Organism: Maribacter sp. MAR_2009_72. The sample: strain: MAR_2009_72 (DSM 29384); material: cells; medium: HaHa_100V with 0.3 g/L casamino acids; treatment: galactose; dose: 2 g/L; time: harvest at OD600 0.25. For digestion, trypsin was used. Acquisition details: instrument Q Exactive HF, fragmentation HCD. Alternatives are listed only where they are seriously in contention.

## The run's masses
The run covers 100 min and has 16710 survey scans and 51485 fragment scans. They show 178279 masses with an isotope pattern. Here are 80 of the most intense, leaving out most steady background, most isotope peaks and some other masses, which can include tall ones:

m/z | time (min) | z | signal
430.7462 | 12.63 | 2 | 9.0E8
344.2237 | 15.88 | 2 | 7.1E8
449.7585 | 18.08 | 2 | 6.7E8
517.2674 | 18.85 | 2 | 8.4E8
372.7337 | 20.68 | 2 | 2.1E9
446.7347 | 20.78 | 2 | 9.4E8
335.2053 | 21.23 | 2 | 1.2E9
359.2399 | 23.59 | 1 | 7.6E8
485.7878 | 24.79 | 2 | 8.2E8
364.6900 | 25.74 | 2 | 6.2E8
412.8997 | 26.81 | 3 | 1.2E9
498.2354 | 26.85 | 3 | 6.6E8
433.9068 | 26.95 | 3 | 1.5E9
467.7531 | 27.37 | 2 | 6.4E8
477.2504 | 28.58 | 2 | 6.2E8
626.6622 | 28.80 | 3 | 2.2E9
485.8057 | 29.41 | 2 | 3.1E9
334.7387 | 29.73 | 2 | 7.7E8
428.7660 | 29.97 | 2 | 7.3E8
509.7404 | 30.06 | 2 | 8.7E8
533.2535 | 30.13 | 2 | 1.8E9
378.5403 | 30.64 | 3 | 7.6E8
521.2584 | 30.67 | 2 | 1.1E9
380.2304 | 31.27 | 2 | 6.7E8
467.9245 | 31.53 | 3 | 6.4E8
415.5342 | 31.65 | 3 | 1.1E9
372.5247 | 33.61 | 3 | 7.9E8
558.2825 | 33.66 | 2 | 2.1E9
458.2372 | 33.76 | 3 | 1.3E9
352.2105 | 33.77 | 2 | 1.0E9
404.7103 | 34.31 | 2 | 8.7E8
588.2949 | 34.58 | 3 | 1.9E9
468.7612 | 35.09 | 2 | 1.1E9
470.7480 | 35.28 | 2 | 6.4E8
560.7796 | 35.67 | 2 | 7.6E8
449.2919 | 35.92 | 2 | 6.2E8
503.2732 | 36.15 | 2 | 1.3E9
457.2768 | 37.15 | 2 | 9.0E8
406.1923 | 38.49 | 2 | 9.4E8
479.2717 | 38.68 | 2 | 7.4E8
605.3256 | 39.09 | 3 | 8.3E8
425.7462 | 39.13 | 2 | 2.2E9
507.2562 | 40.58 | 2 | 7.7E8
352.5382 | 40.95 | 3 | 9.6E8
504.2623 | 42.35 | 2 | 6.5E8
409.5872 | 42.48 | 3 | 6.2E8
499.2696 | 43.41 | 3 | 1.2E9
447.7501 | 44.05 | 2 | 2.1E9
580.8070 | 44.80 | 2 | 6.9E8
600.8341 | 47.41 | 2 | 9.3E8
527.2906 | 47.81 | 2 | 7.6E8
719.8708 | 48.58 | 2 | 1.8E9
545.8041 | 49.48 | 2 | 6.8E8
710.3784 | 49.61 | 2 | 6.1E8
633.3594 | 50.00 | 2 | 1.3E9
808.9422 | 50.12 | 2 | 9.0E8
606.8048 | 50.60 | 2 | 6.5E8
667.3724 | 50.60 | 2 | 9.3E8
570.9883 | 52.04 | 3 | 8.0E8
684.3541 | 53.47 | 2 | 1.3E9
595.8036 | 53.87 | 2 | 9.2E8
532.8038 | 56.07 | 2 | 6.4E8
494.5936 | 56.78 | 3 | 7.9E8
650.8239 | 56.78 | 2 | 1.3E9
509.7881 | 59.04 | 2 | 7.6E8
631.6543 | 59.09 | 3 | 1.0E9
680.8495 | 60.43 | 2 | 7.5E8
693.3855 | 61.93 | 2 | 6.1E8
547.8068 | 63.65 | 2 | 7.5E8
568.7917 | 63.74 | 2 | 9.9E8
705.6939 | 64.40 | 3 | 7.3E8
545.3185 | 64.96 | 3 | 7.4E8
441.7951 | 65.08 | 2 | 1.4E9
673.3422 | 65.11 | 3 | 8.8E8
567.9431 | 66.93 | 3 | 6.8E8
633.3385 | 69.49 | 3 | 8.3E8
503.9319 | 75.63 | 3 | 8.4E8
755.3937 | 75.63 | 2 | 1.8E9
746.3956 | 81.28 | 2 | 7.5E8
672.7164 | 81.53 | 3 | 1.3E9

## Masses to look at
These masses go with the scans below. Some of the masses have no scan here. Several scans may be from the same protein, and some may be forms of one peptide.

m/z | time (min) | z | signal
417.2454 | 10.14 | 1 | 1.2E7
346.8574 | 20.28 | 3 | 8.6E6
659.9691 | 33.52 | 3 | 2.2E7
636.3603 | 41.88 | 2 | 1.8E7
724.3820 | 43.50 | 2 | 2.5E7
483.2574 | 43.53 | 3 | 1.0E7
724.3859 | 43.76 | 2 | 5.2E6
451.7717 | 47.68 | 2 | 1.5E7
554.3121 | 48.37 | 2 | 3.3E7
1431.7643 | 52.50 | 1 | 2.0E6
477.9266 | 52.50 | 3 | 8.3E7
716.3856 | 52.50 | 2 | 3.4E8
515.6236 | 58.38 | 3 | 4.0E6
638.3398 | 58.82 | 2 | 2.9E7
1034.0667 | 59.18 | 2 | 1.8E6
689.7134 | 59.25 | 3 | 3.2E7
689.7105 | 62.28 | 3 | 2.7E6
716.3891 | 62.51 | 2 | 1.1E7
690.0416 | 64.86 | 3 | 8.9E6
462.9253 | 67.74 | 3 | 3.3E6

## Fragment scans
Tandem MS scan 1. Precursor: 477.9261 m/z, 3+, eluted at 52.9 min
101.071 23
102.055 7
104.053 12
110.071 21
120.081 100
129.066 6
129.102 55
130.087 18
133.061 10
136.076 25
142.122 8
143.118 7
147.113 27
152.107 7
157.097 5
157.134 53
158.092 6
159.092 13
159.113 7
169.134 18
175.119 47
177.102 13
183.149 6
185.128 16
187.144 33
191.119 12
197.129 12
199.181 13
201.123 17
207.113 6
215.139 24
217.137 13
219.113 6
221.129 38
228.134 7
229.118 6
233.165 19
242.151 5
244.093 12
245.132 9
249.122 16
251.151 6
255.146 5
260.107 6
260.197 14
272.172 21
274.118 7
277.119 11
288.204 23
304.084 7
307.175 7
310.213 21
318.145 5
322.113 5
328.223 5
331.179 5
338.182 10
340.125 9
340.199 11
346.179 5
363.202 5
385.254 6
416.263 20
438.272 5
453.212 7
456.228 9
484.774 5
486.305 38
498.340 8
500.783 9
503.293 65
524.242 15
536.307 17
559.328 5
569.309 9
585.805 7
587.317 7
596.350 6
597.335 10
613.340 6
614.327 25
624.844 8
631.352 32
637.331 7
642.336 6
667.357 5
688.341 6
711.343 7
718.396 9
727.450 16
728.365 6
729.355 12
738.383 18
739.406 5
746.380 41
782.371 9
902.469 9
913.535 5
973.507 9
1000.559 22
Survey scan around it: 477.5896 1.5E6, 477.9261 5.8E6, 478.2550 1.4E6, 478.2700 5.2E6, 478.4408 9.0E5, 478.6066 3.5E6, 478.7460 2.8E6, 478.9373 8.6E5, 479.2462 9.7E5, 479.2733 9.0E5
Proposed peptide: LTLMAGVDQSQLR (very high, 99%)
Peak assignments: 101.071 is Q immonium; 104.053 is M immonium; 158.092 is y1-NH3; 175.119 is y1; 187.144 is a2; 197.129 is b2-H2O; 215.139 is b2; 228.134 is AGV internal; 260.107 is MAG internal; 288.204 is y2; 307.175 is y5-H2O++; 310.213 is b3-H2O; 328.223 is b3; 346.179 is TLM internal; 416.263 is y3; 503.293 is y4; 559.328 is a6; 569.309 is b6-H2O; 587.317 is b6; 613.340 is y5-H2O; 614.327 is y5-NH3; 631.352 is y5; 728.365 is y6-H2O; 729.355 is y6-NH3; 746.380 is y6; 902.469 is y8; 973.507 is y9

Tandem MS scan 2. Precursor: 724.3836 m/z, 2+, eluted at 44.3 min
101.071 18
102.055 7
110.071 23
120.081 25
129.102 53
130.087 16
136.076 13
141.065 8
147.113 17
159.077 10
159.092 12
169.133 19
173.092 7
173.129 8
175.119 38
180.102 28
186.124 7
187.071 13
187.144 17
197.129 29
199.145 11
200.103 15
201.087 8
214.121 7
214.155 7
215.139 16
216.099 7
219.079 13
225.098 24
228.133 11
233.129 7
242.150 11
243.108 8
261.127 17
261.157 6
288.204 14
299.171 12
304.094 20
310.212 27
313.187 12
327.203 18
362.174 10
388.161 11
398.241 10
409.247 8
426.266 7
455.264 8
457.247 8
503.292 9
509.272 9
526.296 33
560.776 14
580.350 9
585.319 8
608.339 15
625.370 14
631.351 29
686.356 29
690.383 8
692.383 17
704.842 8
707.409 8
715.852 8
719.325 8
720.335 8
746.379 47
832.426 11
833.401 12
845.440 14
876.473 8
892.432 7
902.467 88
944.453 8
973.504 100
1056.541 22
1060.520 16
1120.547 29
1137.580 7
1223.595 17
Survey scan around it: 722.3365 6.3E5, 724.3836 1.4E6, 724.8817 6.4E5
Against scan 1, the neutral mass is about 16.00 Da heavier. Shared peaks include scan 1's b2, y1, y2, y4, y5, y6, y8 and y9.
Proposed peptide: LTLM[+15.9949]AGVDQSQLR (very high, 99%)
Peak assignments: 101.071 is Q immonium; 175.119 is y1; 187.144 is a2; 197.129 is b2-H2O; 215.139 is b2; 228.133 is AGV internal; 288.204 is y2; 310.212 is b3-H2O; 362.174 is TLM[+15.9949] internal; 457.247 is b4-H2O; 503.292 is y4; 560.776 is y10++; 631.351 is y5; 692.383 is precursor-CH4SO++; 746.379 is y6; 845.440 is y7; 902.467 is y8; 973.504 is y9; 1056.541 is y10-CH4SO; 1120.547 is y10

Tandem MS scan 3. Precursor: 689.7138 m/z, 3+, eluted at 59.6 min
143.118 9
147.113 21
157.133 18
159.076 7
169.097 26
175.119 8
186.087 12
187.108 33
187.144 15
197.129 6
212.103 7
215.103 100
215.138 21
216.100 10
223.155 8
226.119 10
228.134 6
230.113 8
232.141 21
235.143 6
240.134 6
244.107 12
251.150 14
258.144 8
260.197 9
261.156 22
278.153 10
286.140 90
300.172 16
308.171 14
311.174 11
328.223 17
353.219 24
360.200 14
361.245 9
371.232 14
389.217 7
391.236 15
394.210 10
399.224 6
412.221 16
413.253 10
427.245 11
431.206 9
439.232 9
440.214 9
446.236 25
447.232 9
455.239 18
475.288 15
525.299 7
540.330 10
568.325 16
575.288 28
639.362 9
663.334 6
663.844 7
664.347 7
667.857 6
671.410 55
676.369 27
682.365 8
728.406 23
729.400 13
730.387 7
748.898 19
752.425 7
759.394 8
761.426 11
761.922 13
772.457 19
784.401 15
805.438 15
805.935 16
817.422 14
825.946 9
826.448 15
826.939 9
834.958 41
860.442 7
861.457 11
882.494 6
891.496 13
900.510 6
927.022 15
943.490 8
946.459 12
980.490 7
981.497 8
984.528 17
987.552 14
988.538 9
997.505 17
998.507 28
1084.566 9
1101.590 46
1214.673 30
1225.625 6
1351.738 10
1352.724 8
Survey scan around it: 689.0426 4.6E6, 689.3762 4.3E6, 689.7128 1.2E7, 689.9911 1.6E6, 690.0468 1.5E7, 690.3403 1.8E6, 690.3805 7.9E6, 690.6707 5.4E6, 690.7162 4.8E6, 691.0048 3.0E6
Proposed peptide: VDAIFGLHINSQTPVNTIK (very high, 99%)
Peak assignments: 147.113 is y1; 187.108 is a2; 187.144 is TI-CO internal; 197.129 is PV internal; 212.103 is QT-H2O internal; 215.103 is b2; 215.138 is TI internal; 216.100 is SQ internal; 223.155 is LH-CO internal; 228.134 is IN internal; 230.113 is QT internal; 251.150 is LH internal; 258.144 is a3; 260.197 is y2; 286.140 is b3; 308.171 is GLH internal; 311.174 is PVN internal; 361.245 is y3; 371.232 is a4; 389.217 is AIFG internal; 399.224 is b4; 412.221 is TPVN internal; 455.239 is FGLH internal; 475.288 is y4; 667.857 is y12-NH3++; 671.410 is y6; 676.369 is y12++; 752.425 is y14-H2O++; 761.426 is y14++; 761.922 is y14++ M+1; 772.457 is y7; 825.946 is y15-H2O++; 826.448 is y15-NH3++; 834.958 is y15++; 891.496 is y16++; 900.510 is y8; 927.022 is y17++; 984.528 is y18++; 987.552 is y9; 1084.566 is y10-NH3; 1101.590 is y10; 1214.673 is y11; 1351.738 is y12

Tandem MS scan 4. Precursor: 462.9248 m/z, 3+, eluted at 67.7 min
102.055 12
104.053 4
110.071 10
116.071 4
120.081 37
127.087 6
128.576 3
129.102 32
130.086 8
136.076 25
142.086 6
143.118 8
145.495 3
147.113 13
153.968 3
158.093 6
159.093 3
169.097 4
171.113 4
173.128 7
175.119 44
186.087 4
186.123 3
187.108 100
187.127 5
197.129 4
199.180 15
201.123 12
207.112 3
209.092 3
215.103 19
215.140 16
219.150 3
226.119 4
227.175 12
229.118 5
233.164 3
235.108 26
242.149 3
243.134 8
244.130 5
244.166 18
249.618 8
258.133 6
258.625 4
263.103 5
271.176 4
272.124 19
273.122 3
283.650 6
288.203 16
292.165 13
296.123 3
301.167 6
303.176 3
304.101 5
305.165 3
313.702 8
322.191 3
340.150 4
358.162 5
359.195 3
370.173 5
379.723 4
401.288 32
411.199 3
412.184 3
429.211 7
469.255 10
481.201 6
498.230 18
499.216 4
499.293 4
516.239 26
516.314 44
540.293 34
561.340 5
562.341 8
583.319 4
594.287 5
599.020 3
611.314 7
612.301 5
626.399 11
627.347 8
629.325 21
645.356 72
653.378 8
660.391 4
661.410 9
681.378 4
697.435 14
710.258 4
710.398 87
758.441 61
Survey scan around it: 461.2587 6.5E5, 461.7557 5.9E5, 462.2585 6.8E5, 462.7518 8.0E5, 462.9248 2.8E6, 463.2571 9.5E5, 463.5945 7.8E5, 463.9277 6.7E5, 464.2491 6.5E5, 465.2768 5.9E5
Proposed peptide: DKGQSILEDLLR (very high, 99%)
Peak assignments: 102.055 is E immonium; 158.093 is y1-NH3; 175.119 is y1; 226.119 is b2-H2O; 244.130 is b2; 249.618 is b5-H2O++; 258.625 is b5++; 271.176 is y2-NH3; 273.122 is GQS internal; 288.203 is y2; 340.150 is LED-H2O internal; 358.162 is LED internal; 379.723 is y6++; 401.288 is y3; 411.199 is b4-H2O; 412.184 is b4-NH3; 429.211 is b4; 498.230 is b5-H2O; 499.216 is b5-NH3; 499.293 is y4-NH3; 516.239 is b5; 516.314 is y4; 611.314 is b6-H2O; 612.301 is b6-NH3; 627.347 is y5-H2O; 629.325 is b6; 645.356 is y5; 758.441 is y6

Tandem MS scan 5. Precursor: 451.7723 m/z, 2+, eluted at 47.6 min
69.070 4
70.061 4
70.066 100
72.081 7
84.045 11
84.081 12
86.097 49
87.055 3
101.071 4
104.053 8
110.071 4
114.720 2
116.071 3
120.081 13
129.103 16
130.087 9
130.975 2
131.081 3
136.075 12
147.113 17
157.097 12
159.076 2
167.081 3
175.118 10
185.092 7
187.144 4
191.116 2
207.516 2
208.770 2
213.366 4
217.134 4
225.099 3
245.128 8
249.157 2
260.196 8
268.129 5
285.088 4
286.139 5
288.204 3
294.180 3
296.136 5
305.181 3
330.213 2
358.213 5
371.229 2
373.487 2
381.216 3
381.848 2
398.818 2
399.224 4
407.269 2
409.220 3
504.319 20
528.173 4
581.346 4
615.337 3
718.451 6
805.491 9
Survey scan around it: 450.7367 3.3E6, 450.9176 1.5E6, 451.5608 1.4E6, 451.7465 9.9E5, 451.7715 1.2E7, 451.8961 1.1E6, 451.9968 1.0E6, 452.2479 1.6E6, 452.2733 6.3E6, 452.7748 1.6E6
Proposed peptide: PSTLPFIK (very high, 99%)
Peak assignments: 70.066 is P immonium; 84.081 is K-NH3 immonium; 86.097 is L/I immonium; 120.081 is F immonium; 129.103 is y1-H2O; 130.087 is y1-NH3; 147.113 is y1; 157.097 is a2; 167.081 is b2-H2O; 185.092 is b2; 217.134 is PF-CO internal; 245.128 is PF internal; 260.196 is y2; 268.129 is b3-H2O; 286.139 is b3; 358.213 is LPF internal; 371.229 is a4; 381.216 is b4-H2O; 399.224 is b4; 407.269 is y3; 504.319 is y4; 718.451 is y6; 805.491 is y7

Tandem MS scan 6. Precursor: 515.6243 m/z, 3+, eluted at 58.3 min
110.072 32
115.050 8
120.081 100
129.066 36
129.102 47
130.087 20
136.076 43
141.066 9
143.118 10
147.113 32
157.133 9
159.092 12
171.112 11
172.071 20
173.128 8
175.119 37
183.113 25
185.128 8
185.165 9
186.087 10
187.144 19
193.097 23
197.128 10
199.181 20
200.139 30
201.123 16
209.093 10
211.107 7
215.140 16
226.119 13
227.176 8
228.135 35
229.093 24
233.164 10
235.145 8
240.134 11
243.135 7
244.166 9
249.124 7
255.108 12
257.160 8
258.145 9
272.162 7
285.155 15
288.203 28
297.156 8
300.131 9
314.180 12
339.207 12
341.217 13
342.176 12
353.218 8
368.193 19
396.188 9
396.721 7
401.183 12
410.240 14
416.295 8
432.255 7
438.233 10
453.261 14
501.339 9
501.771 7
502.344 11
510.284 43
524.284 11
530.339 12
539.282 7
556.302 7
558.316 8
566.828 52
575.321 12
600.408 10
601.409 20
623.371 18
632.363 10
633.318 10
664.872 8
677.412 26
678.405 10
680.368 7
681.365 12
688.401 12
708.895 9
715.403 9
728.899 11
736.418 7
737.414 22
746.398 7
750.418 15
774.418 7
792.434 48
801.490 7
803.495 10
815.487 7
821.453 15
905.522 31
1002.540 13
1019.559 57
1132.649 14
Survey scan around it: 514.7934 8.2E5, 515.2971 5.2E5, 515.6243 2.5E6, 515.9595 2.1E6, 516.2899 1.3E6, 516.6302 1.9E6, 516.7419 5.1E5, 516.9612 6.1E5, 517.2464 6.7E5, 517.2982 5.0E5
Proposed peptide: AGGNLLNLDFNKLR (moderate, 70%); alternatively AGGNILNLDFNKLR (very low, 30%)
I/L variants: identical fragment masses.
Peak assignments under the best match: 115.050 is GG internal; 120.081 is F immonium; 129.066 is b2; 172.071 is GN internal; 175.119 is y1; 186.087 is b3; 199.181 is LL-CO internal; 200.139 is y3-NH3++; 227.176 is LL internal; 228.135 is NL internal; 229.093 is GGN internal; 257.160 is y4-NH3++; 285.155 is GNL internal; 288.203 is y2; 300.131 is b4; 339.207 is y5++; 341.217 is NLL internal; 342.176 is GGNL internal; 396.188 is b5-NH3; 396.721 is y6++; 416.295 is y3; 453.261 is y7++; 501.771 is y8-NH3++; 510.284 is y8++; 530.339 is y4; 558.316 is y9-NH3++; 566.828 is y9++; 623.371 is y10++; 677.412 is y5; 708.895 is y12++; 728.899 is y13-NH3++; 737.414 is y13++; 774.418 is y6-H2O; 792.434 is y6; 905.522 is y7; 1002.540 is y8-NH3; 1019.559 is y8; 1132.649 is y9

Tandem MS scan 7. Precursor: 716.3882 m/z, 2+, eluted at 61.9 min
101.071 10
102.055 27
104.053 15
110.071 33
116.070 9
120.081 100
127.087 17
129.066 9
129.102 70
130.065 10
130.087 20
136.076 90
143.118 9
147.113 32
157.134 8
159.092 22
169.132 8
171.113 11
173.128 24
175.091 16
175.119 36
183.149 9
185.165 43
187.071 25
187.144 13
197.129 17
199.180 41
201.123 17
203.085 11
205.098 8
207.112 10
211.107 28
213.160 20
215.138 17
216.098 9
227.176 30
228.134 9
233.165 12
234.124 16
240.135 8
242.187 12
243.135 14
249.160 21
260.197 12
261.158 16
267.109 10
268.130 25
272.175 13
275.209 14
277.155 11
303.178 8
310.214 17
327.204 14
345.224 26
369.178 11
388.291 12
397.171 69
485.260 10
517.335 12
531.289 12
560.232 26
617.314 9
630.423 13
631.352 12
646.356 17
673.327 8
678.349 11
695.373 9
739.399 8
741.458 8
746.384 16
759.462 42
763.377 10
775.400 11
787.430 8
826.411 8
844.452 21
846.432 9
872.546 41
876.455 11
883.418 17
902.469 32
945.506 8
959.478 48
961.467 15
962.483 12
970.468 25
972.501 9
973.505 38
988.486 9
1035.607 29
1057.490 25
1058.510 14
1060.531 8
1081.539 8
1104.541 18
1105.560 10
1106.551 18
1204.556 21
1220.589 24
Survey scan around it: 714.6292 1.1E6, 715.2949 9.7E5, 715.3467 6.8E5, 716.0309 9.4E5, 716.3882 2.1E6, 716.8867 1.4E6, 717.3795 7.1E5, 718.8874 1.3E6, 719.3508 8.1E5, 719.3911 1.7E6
The same neutral mass as scan 1, at another charge, but 9 min later. The peaks in common include scan 1's b2, y1, y5, y6, y8 and y9.
Proposed peptide: LTLMAGVDQSQLR (high, 90%)
Peak assignments: 101.071 is Q immonium; 104.053 is M immonium; 175.119 is y1; 187.144 is a2; 197.129 is b2-H2O; 215.138 is b2; 310.214 is b3-H2O; 631.352 is y5; 746.384 is y6; 902.469 is y8; 973.505 is y9; 1104.541 is y10

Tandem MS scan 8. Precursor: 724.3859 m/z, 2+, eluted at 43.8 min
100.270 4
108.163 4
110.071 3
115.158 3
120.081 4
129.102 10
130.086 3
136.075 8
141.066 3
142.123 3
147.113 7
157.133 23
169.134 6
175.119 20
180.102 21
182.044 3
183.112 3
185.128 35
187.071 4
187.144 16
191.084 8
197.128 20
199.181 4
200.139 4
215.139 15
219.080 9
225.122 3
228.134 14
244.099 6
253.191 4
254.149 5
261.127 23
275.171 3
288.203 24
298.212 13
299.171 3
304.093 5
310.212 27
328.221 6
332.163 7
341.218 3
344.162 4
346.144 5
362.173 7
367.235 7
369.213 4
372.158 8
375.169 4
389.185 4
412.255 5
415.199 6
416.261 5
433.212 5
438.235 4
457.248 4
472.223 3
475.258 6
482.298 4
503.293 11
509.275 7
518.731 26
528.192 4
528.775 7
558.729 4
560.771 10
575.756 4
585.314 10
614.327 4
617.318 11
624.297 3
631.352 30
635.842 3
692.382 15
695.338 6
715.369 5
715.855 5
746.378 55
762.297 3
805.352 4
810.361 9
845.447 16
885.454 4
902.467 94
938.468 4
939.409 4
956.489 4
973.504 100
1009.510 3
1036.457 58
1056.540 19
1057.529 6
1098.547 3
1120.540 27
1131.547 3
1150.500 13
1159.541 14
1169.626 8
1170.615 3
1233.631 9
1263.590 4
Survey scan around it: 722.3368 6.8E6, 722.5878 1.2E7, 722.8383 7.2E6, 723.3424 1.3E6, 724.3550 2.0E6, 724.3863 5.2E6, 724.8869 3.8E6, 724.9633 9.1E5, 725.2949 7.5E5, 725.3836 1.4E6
Same precursor as scan 2. Shared peaks include scan 2's y4, y5, y6, y7, y8, y9, y10 and y10++.
Proposed peptide: LTLM[+15.9949]AGVDQSQLR (very high, 99%)
Peak assignments: 175.119 is y1; 187.144 is a2; 191.084 is M[+15.9949]A-CO internal; 197.128 is b2-H2O; 215.139 is b2; 219.080 is M[+15.9949]A internal; 228.134 is AGV internal; 261.127 is LM[+15.9949] internal; 288.203 is y2; 310.212 is b3-H2O; 328.221 is b3; 332.163 is LM[+15.9949]A internal; 344.162 is TLM[+15.9949]-H2O internal; 362.173 is TLM[+15.9949] internal; 375.169 is M[+15.9949]AGV internal; 389.185 is LM[+15.9949]AG internal; 416.261 is y3; 433.212 is TLM[+15.9949]A internal; 457.248 is b4-H2O; 475.258 is b4; 482.298 is b5-CH4SO; 503.293 is y4; 528.775 is y10-CH4SO++; 560.771 is y10++; 585.314 is y11-CH4SO++; 614.327 is y5-NH3; 617.318 is y11++; 631.352 is y5; 692.382 is precursor-CH4SO++; 746.378 is y6; 845.447 is y7; 902.467 is y8; 973.504 is y9; 1056.540 is y10-CH4SO; 1120.540 is y10; 1169.626 is y11-CH4SO; 1233.631 is y11

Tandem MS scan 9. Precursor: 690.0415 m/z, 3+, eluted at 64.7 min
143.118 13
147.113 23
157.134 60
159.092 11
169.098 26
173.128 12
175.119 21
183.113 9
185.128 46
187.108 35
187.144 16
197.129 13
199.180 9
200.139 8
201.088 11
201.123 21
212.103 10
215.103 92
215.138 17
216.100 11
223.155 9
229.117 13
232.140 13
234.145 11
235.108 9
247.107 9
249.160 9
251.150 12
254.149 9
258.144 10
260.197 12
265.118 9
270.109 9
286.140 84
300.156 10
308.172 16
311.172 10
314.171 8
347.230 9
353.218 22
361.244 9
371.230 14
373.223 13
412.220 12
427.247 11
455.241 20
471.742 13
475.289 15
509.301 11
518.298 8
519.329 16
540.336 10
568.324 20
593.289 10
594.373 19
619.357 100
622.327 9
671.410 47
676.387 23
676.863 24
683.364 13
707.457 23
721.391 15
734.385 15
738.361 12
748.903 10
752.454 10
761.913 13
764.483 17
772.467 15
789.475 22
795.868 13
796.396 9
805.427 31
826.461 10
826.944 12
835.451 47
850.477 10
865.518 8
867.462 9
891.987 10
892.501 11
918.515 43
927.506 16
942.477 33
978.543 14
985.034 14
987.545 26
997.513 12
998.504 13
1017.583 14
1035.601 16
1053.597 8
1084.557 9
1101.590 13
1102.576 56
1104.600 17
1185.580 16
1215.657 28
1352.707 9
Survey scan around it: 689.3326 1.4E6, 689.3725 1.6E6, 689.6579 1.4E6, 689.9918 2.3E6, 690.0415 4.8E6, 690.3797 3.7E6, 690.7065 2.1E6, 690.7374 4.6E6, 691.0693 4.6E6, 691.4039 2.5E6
Compared with scan 3, the neutral mass is about 0.98 Da heavier. Recurring here: scan 3's b3, y1, y2, y3, y4, y6, y7 and y9. Shifted by that mass, divided by the ion's charge: scan 3's y10 to 1102.576, y11 to 1215.657, y12 to 1352.707, y12++ to 676.863, y14++ to 761.913.
Proposed peptide: VDAIFGLHIN[+0.9840]SQTPVNTIK (very high, 98%)
Peak assignments: 147.113 is y1; 187.108 is a2; 215.103 is b2; 258.144 is a3; 260.197 is y2; 286.140 is b3; 300.156 is DAI internal; 308.172 is GLH internal; 311.172 is PVN internal; 361.244 is y3; 412.220 is TPVN internal; 455.241 is FGLH internal; 475.289 is y4; 671.410 is y6; 676.863 is y12++; 761.913 is y14++; 772.467 is y7; 826.944 is y15-NH3++; 835.451 is y15++; 891.987 is y16++; 918.515 is y17-H2O++; 927.506 is y17++; 985.034 is y18++; 987.545 is y9; 1084.557 is y10-H2O; 1102.576 is y10; 1215.657 is y11; 1352.707 is y12

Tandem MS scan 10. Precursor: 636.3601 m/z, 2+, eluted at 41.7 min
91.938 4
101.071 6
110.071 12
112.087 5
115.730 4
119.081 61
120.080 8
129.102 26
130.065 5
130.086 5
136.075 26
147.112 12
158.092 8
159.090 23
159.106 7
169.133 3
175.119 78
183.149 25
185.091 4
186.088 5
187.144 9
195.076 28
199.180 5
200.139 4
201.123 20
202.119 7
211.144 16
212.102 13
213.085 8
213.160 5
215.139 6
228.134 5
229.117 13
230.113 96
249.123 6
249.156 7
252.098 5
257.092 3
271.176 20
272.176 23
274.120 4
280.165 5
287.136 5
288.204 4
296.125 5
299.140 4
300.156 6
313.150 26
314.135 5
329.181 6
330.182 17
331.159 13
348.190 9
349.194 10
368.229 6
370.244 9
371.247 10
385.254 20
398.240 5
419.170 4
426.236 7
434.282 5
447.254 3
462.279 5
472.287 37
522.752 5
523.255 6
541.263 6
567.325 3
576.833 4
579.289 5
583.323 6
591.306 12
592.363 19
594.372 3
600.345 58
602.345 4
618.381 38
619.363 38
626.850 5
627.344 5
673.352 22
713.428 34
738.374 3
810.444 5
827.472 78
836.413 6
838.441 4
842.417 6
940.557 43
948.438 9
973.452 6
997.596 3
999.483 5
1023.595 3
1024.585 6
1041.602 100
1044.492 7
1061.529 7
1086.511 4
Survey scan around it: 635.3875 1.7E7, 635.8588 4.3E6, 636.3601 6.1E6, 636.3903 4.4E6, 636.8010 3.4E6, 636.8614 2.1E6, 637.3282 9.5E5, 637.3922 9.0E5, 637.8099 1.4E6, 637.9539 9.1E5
Proposed peptide: TQTLNIQSPIR isolated at M+1 (very high, 99%)
Peak assignments: 101.071 is Q immonium; 112.087 is R-NH3 immonium; 158.092 is y1-NH3; 175.119 is y1; 183.149 is PI-CO internal; 185.091 is SP internal; 187.144 is TL-CO internal; 200.139 is LN-CO internal; 202.119 is a2; 211.144 is PI internal; 212.102 is b2-H2O; 213.085 is b2-NH3; 215.139 is TL internal; 228.134 is LN internal; 230.113 is b2; 271.176 is y2-NH3; 288.204 is y2; 313.150 is b3-H2O; 314.135 is b3-NH3; 329.181 is TLN internal; 331.159 is b3; 368.229 is y3-NH3; 385.254 is y3; 426.236 is b4-H2O; 472.287 is y4; 541.263 is b5-NH3; 583.323 is y5-NH3; 600.345 is y5; 626.850 is precursor-H2O++; 627.344 is precursor-NH3++; 713.428 is y6; 810.444 is y7-NH3; 827.472 is y7; 940.557 is y8; 1023.595 is y9-H2O; 1024.585 is y9-NH3; 1041.602 is y9

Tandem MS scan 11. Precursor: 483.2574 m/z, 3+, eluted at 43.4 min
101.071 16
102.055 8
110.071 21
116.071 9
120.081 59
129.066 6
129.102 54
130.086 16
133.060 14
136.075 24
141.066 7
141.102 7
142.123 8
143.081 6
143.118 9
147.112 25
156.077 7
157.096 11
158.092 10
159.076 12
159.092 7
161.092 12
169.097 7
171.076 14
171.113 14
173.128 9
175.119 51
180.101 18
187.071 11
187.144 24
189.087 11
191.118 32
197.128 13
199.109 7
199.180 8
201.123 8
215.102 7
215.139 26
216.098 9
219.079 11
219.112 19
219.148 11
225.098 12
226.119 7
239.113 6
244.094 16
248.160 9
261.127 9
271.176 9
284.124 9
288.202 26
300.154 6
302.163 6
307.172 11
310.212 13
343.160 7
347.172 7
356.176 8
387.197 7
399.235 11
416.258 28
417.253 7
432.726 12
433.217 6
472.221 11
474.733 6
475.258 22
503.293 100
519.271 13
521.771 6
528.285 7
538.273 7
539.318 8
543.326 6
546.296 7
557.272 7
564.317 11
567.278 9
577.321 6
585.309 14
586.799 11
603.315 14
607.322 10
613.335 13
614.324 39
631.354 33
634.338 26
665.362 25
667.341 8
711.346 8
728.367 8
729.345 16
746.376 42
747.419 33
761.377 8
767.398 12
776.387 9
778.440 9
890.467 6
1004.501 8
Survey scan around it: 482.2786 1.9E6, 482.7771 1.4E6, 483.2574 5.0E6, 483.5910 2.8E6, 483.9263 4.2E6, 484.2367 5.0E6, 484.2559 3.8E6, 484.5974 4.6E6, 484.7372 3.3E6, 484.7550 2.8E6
Same neutral mass as scan 2, in a different charge state. The peaks in common include that scan's b2, y1, y2, y4, y5 and y6.
Proposed peptide: LTLM[+15.9949]AGVDQSQLR (very high, 99%)
Peak assignments: 101.071 is Q immonium; 158.092 is y1-NH3; 175.119 is y1; 187.144 is a2; 197.128 is b2-H2O; 215.139 is b2; 271.176 is y2-NH3; 288.202 is y2; 307.172 is y5-H2O++; 310.212 is b3-H2O; 343.160 is VDQ internal; 399.235 is y3-NH3; 416.258 is y3; 475.258 is b4; 503.293 is y4; 528.285 is b5-H2O; 539.318 is b6-CH4SO; 546.296 is b5; 585.309 is b6-H2O; 603.315 is b6; 613.335 is y5-H2O; 614.324 is y5-NH3; 631.354 is y5; 728.367 is y6-H2O; 729.345 is y6-NH3; 746.376 is y6

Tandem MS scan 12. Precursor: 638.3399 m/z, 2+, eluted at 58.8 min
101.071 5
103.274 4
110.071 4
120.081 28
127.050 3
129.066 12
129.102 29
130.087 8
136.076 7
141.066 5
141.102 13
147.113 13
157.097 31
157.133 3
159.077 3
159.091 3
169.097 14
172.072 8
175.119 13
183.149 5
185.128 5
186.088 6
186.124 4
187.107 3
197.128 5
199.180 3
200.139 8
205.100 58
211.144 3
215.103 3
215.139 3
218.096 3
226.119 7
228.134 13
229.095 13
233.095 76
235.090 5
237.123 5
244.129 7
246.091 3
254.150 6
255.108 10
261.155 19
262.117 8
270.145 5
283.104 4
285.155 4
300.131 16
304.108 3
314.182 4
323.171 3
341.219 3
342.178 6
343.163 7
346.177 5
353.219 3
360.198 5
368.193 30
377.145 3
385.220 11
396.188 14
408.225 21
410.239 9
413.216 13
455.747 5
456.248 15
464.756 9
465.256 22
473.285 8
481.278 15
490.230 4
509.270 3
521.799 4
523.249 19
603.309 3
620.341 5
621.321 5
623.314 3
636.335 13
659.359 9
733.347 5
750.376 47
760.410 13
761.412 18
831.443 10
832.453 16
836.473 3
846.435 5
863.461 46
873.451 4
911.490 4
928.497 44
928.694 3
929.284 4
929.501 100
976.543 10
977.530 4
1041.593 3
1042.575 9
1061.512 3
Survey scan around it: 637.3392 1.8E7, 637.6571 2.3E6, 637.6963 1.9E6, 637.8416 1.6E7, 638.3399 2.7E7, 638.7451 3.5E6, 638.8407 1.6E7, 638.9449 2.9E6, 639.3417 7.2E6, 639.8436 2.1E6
Proposed peptide: AGGNLLNLDFNK (moderate, 70%); alternatively AGGNILNLDFNK (very low, 30%)
I/L variants: identical fragment masses.
Peak assignments under the best match: 101.071 is a2; 120.081 is F immonium; 129.066 is b2; 129.102 is y1-H2O; 130.087 is y1-NH3; 147.113 is y1; 186.088 is b3; 229.095 is GGN internal; 244.129 is y2-NH3; 261.155 is y2; 283.104 is b4-NH3; 285.155 is GNL internal; 300.131 is b4; 341.219 is NLL internal; 342.178 is GGNL internal; 343.163 is NLD internal; 377.145 is DFN internal; 385.220 is a5; 396.188 is b5-NH3; 408.225 is y3; 413.216 is b5; 456.248 is LNLD internal; 490.230 is NLDF internal; 509.270 is b6-NH3; 523.249 is y4; 623.314 is b7-NH3; 636.335 is y5; 733.347 is y6-NH3; 750.376 is y6; 846.435 is y7-NH3; 863.461 is y7; 976.543 is y8

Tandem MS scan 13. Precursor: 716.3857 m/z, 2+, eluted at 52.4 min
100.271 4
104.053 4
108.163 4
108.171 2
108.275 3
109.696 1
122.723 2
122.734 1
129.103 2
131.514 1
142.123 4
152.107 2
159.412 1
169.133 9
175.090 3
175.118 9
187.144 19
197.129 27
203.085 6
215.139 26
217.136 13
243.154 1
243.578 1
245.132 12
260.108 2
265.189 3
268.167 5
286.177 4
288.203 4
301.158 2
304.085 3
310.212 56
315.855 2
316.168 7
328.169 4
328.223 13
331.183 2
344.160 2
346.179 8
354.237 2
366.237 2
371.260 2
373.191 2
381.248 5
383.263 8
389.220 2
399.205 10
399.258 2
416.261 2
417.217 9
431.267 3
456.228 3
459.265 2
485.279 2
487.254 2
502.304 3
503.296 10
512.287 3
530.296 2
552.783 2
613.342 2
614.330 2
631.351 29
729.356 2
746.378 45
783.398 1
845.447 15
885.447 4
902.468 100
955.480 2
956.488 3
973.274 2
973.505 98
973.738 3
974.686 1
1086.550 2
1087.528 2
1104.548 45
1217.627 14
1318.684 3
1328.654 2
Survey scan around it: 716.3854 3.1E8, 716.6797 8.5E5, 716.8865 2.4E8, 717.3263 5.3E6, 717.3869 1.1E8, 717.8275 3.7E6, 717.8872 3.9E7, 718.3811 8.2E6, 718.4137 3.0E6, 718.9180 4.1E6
The same neutral mass as scan 1, in a different charge state and at about the same time. The peaks in common include scan 1's y1, y2, y3, y4, y5, y6, y8 and y9.
Proposed peptide: LTLMAGVDQSQLR (very high, 99%)
Peak assignments: 104.053 is M immonium; 175.090 is MA-CO internal; 175.118 is y1; 187.144 is a2; 197.129 is b2-H2O; 203.085 is MA internal; 215.139 is b2; 217.136 is LM-CO internal; 245.132 is LM internal; 260.108 is MAG internal; 288.203 is y2; 310.212 is b3-H2O; 316.168 is LMA internal; 328.169 is TLM-H2O internal; 328.223 is b3; 346.179 is TLM internal; 373.191 is LMAG internal; 416.261 is y3; 417.217 is TLMA internal; 431.267 is a4; 459.265 is b4; 485.279 is y4-H2O; 487.254 is y9++; 502.304 is a5; 503.296 is y4; 512.287 is b5-H2O; 530.296 is b5; 613.342 is y5-H2O; 614.330 is y5-NH3; 631.351 is y5; 729.356 is y6-NH3; 746.378 is y6; 783.398 is b8-H2O; 845.447 is y7; 885.447 is y8-NH3; 902.468 is y8; 956.488 is y9-NH3; 973.505 is y9; 1087.528 is y10-NH3; 1104.548 is y10; 1217.627 is y11; 1318.684 is y12

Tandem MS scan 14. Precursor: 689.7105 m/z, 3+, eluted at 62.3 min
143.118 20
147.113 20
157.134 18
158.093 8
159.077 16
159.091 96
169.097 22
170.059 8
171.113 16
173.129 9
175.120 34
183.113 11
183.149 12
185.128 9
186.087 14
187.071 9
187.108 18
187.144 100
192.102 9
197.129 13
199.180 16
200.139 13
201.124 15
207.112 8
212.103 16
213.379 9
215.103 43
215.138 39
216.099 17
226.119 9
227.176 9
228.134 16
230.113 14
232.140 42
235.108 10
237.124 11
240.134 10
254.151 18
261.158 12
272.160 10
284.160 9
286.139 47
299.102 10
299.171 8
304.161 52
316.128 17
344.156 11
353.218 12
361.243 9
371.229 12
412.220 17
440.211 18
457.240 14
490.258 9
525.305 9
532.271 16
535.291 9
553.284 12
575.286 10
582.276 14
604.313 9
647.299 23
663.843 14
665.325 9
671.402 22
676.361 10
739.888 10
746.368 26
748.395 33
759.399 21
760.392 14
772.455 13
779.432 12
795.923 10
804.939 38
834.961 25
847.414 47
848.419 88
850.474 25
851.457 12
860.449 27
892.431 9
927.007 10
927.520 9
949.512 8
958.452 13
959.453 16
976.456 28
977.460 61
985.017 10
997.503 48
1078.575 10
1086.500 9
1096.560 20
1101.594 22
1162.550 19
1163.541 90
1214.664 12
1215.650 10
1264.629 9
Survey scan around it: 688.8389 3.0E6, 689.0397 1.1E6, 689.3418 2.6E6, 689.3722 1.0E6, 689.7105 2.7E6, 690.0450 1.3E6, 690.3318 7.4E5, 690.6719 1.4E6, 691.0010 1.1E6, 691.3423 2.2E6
Same precursor as scan 3, but 3 min later. Shared peaks include scan 3's y3, y6, y7, y10, y11, y12++, y15++ and y17++.
Proposed peptide: VDAIFGLHINSQTPVNTIK (high, 90%)
Peak assignments: 147.113 is y1; 187.108 is a2; 215.103 is b2; 286.139 is b3; 361.243 is y3; 671.402 is y6; 676.361 is y12++; 772.455 is y7; 834.961 is y15++; 927.007 is y17++; 1101.594 is y10; 1214.664 is y11
Probably mixed in: TLWETVDLDER [z=2] - 175.120 is y1; 215.138 is b2; 304.161 is y2; 532.271 is y4; 647.299 is y5; 746.368 is y6; 847.414 is y7; 976.456 is y8

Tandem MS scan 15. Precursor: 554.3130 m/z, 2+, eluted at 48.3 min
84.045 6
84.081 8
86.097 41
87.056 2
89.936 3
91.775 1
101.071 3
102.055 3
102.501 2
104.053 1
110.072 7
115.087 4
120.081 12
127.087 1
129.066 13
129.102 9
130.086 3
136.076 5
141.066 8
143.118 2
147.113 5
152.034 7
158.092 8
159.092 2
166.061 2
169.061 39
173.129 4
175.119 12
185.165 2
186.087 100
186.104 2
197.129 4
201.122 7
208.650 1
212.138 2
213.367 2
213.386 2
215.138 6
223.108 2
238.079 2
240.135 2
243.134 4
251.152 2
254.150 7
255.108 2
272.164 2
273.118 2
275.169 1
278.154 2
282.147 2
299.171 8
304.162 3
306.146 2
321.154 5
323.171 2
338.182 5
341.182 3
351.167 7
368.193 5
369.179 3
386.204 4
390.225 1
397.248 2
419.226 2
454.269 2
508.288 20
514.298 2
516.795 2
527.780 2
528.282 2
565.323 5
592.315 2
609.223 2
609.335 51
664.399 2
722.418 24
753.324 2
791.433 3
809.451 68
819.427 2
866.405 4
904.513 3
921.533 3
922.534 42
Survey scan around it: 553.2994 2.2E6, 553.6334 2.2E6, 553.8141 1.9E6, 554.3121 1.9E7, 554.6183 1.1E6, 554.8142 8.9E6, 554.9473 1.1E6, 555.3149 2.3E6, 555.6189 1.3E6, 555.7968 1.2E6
Proposed peptide: GQLSITGLYR (very high, 99%)
Peak assignments: 84.045 is Q-NH3 immonium; 86.097 is L/I immonium; 101.071 is Q immonium; 136.076 is Y immonium; 158.092 is a2; 169.061 is b2-NH3; 173.129 is LS-CO internal; 175.119 is y1; 186.087 is b2; 197.129 is IT-H2O internal; 201.122 is LS internal; 215.138 is IT internal; 282.147 is b3-NH3; 299.171 is b3; 321.154 is y2-NH3; 338.182 is y2; 368.193 is b4-H2O; 369.179 is b4-NH3; 386.204 is b4; 508.288 is y4; 516.795 is y9-H2O++; 592.315 is y5-NH3; 609.335 is y5; 722.418 is y6; 791.433 is y7-H2O; 809.451 is y7; 922.534 is y8

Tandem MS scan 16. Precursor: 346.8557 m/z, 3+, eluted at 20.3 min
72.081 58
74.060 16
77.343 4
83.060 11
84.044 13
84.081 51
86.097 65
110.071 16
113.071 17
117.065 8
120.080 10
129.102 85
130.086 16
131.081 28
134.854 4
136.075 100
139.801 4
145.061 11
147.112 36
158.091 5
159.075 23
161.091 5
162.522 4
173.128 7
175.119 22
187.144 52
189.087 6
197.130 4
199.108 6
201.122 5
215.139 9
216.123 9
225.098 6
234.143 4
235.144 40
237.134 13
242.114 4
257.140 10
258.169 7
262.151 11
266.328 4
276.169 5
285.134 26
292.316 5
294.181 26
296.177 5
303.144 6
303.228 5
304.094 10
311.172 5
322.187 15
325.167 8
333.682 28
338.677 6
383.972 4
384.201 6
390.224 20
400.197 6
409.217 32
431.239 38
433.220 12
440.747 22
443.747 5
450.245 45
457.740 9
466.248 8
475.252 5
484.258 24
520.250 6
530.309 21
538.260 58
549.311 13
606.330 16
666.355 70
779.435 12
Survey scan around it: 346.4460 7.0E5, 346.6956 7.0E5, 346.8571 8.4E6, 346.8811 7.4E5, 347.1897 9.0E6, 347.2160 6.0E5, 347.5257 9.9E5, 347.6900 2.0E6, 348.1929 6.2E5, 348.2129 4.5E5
Proposed peptide: ASTIKEFSR (high, 90%)
Peak assignments: 74.060 is T immonium; 84.044 is E-H2O immonium; 84.081 is K-NH3 immonium; 86.097 is L/I immonium; 120.080 is F immonium; 131.081 is a2; 158.091 is y1-NH3; 159.075 is b2; 175.119 is y1; 242.114 is b3-H2O; 262.151 is y2; 325.167 is y5-NH3++; 333.682 is y5++; 390.224 is y6++; 409.217 is y3; 440.747 is y7++; 475.252 is y8-H2O++; 484.258 is y8++; 520.250 is y4-H2O; 538.260 is y4; 666.355 is y5; 779.435 is y6

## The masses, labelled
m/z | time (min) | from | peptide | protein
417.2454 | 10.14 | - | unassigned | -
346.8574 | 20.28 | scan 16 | ASTIKEFSR | -
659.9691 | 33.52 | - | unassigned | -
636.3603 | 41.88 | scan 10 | TQTLNIQSPIR isolated at M+1 | Type IX secretion system membrane protein, PorP/SprF family (A0ABY0U347)
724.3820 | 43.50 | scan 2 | LTLM[+15.9949]AGVDQSQLR | -
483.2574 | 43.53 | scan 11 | LTLM[+15.9949]AGVDQSQLR | -
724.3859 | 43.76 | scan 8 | LTLM[+15.9949]AGVDQSQLR | -
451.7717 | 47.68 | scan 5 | PSTLPFIK | -
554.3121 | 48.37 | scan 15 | GQLSITGLYR | Type IX secretion system membrane protein, PorP/SprF family (A0ABY0U347)
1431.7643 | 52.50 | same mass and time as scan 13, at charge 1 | LTLMAGVDQSQLR | -
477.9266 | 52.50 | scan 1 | LTLMAGVDQSQLR | -
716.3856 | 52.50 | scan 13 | LTLMAGVDQSQLR | -
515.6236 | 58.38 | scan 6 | AGGNLLNLDFNKLR (I or L uncertain) | Type IX secretion system membrane protein, PorP/SprF family (A0ABY0U347)
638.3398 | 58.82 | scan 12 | AGGNLLNLDFNK (I or L uncertain) | Type IX secretion system membrane protein, PorP/SprF family (A0ABY0U347)
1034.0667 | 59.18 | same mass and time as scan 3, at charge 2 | VDAIFGLHINSQTPVNTIK | -
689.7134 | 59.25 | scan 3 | VDAIFGLHINSQTPVNTIK | -
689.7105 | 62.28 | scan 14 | VDAIFGLHINSQTPVNTIK | -
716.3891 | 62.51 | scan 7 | LTLMAGVDQSQLR | -
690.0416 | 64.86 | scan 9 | VDAIFGLHIN[+0.9840]SQTPVNTIK | -
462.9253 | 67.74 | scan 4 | DKGQSILEDLLR | -

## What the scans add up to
- Scans 6, 10, 12 and 15: 4 peptides of Type IX secretion system membrane protein, PorP/SprF family (SAMN05192545_0521, A0ABY0U347, Maribacter dokdonensis). These scans cover residues 48-57, 69-79 and 126-139 of its 317 residues.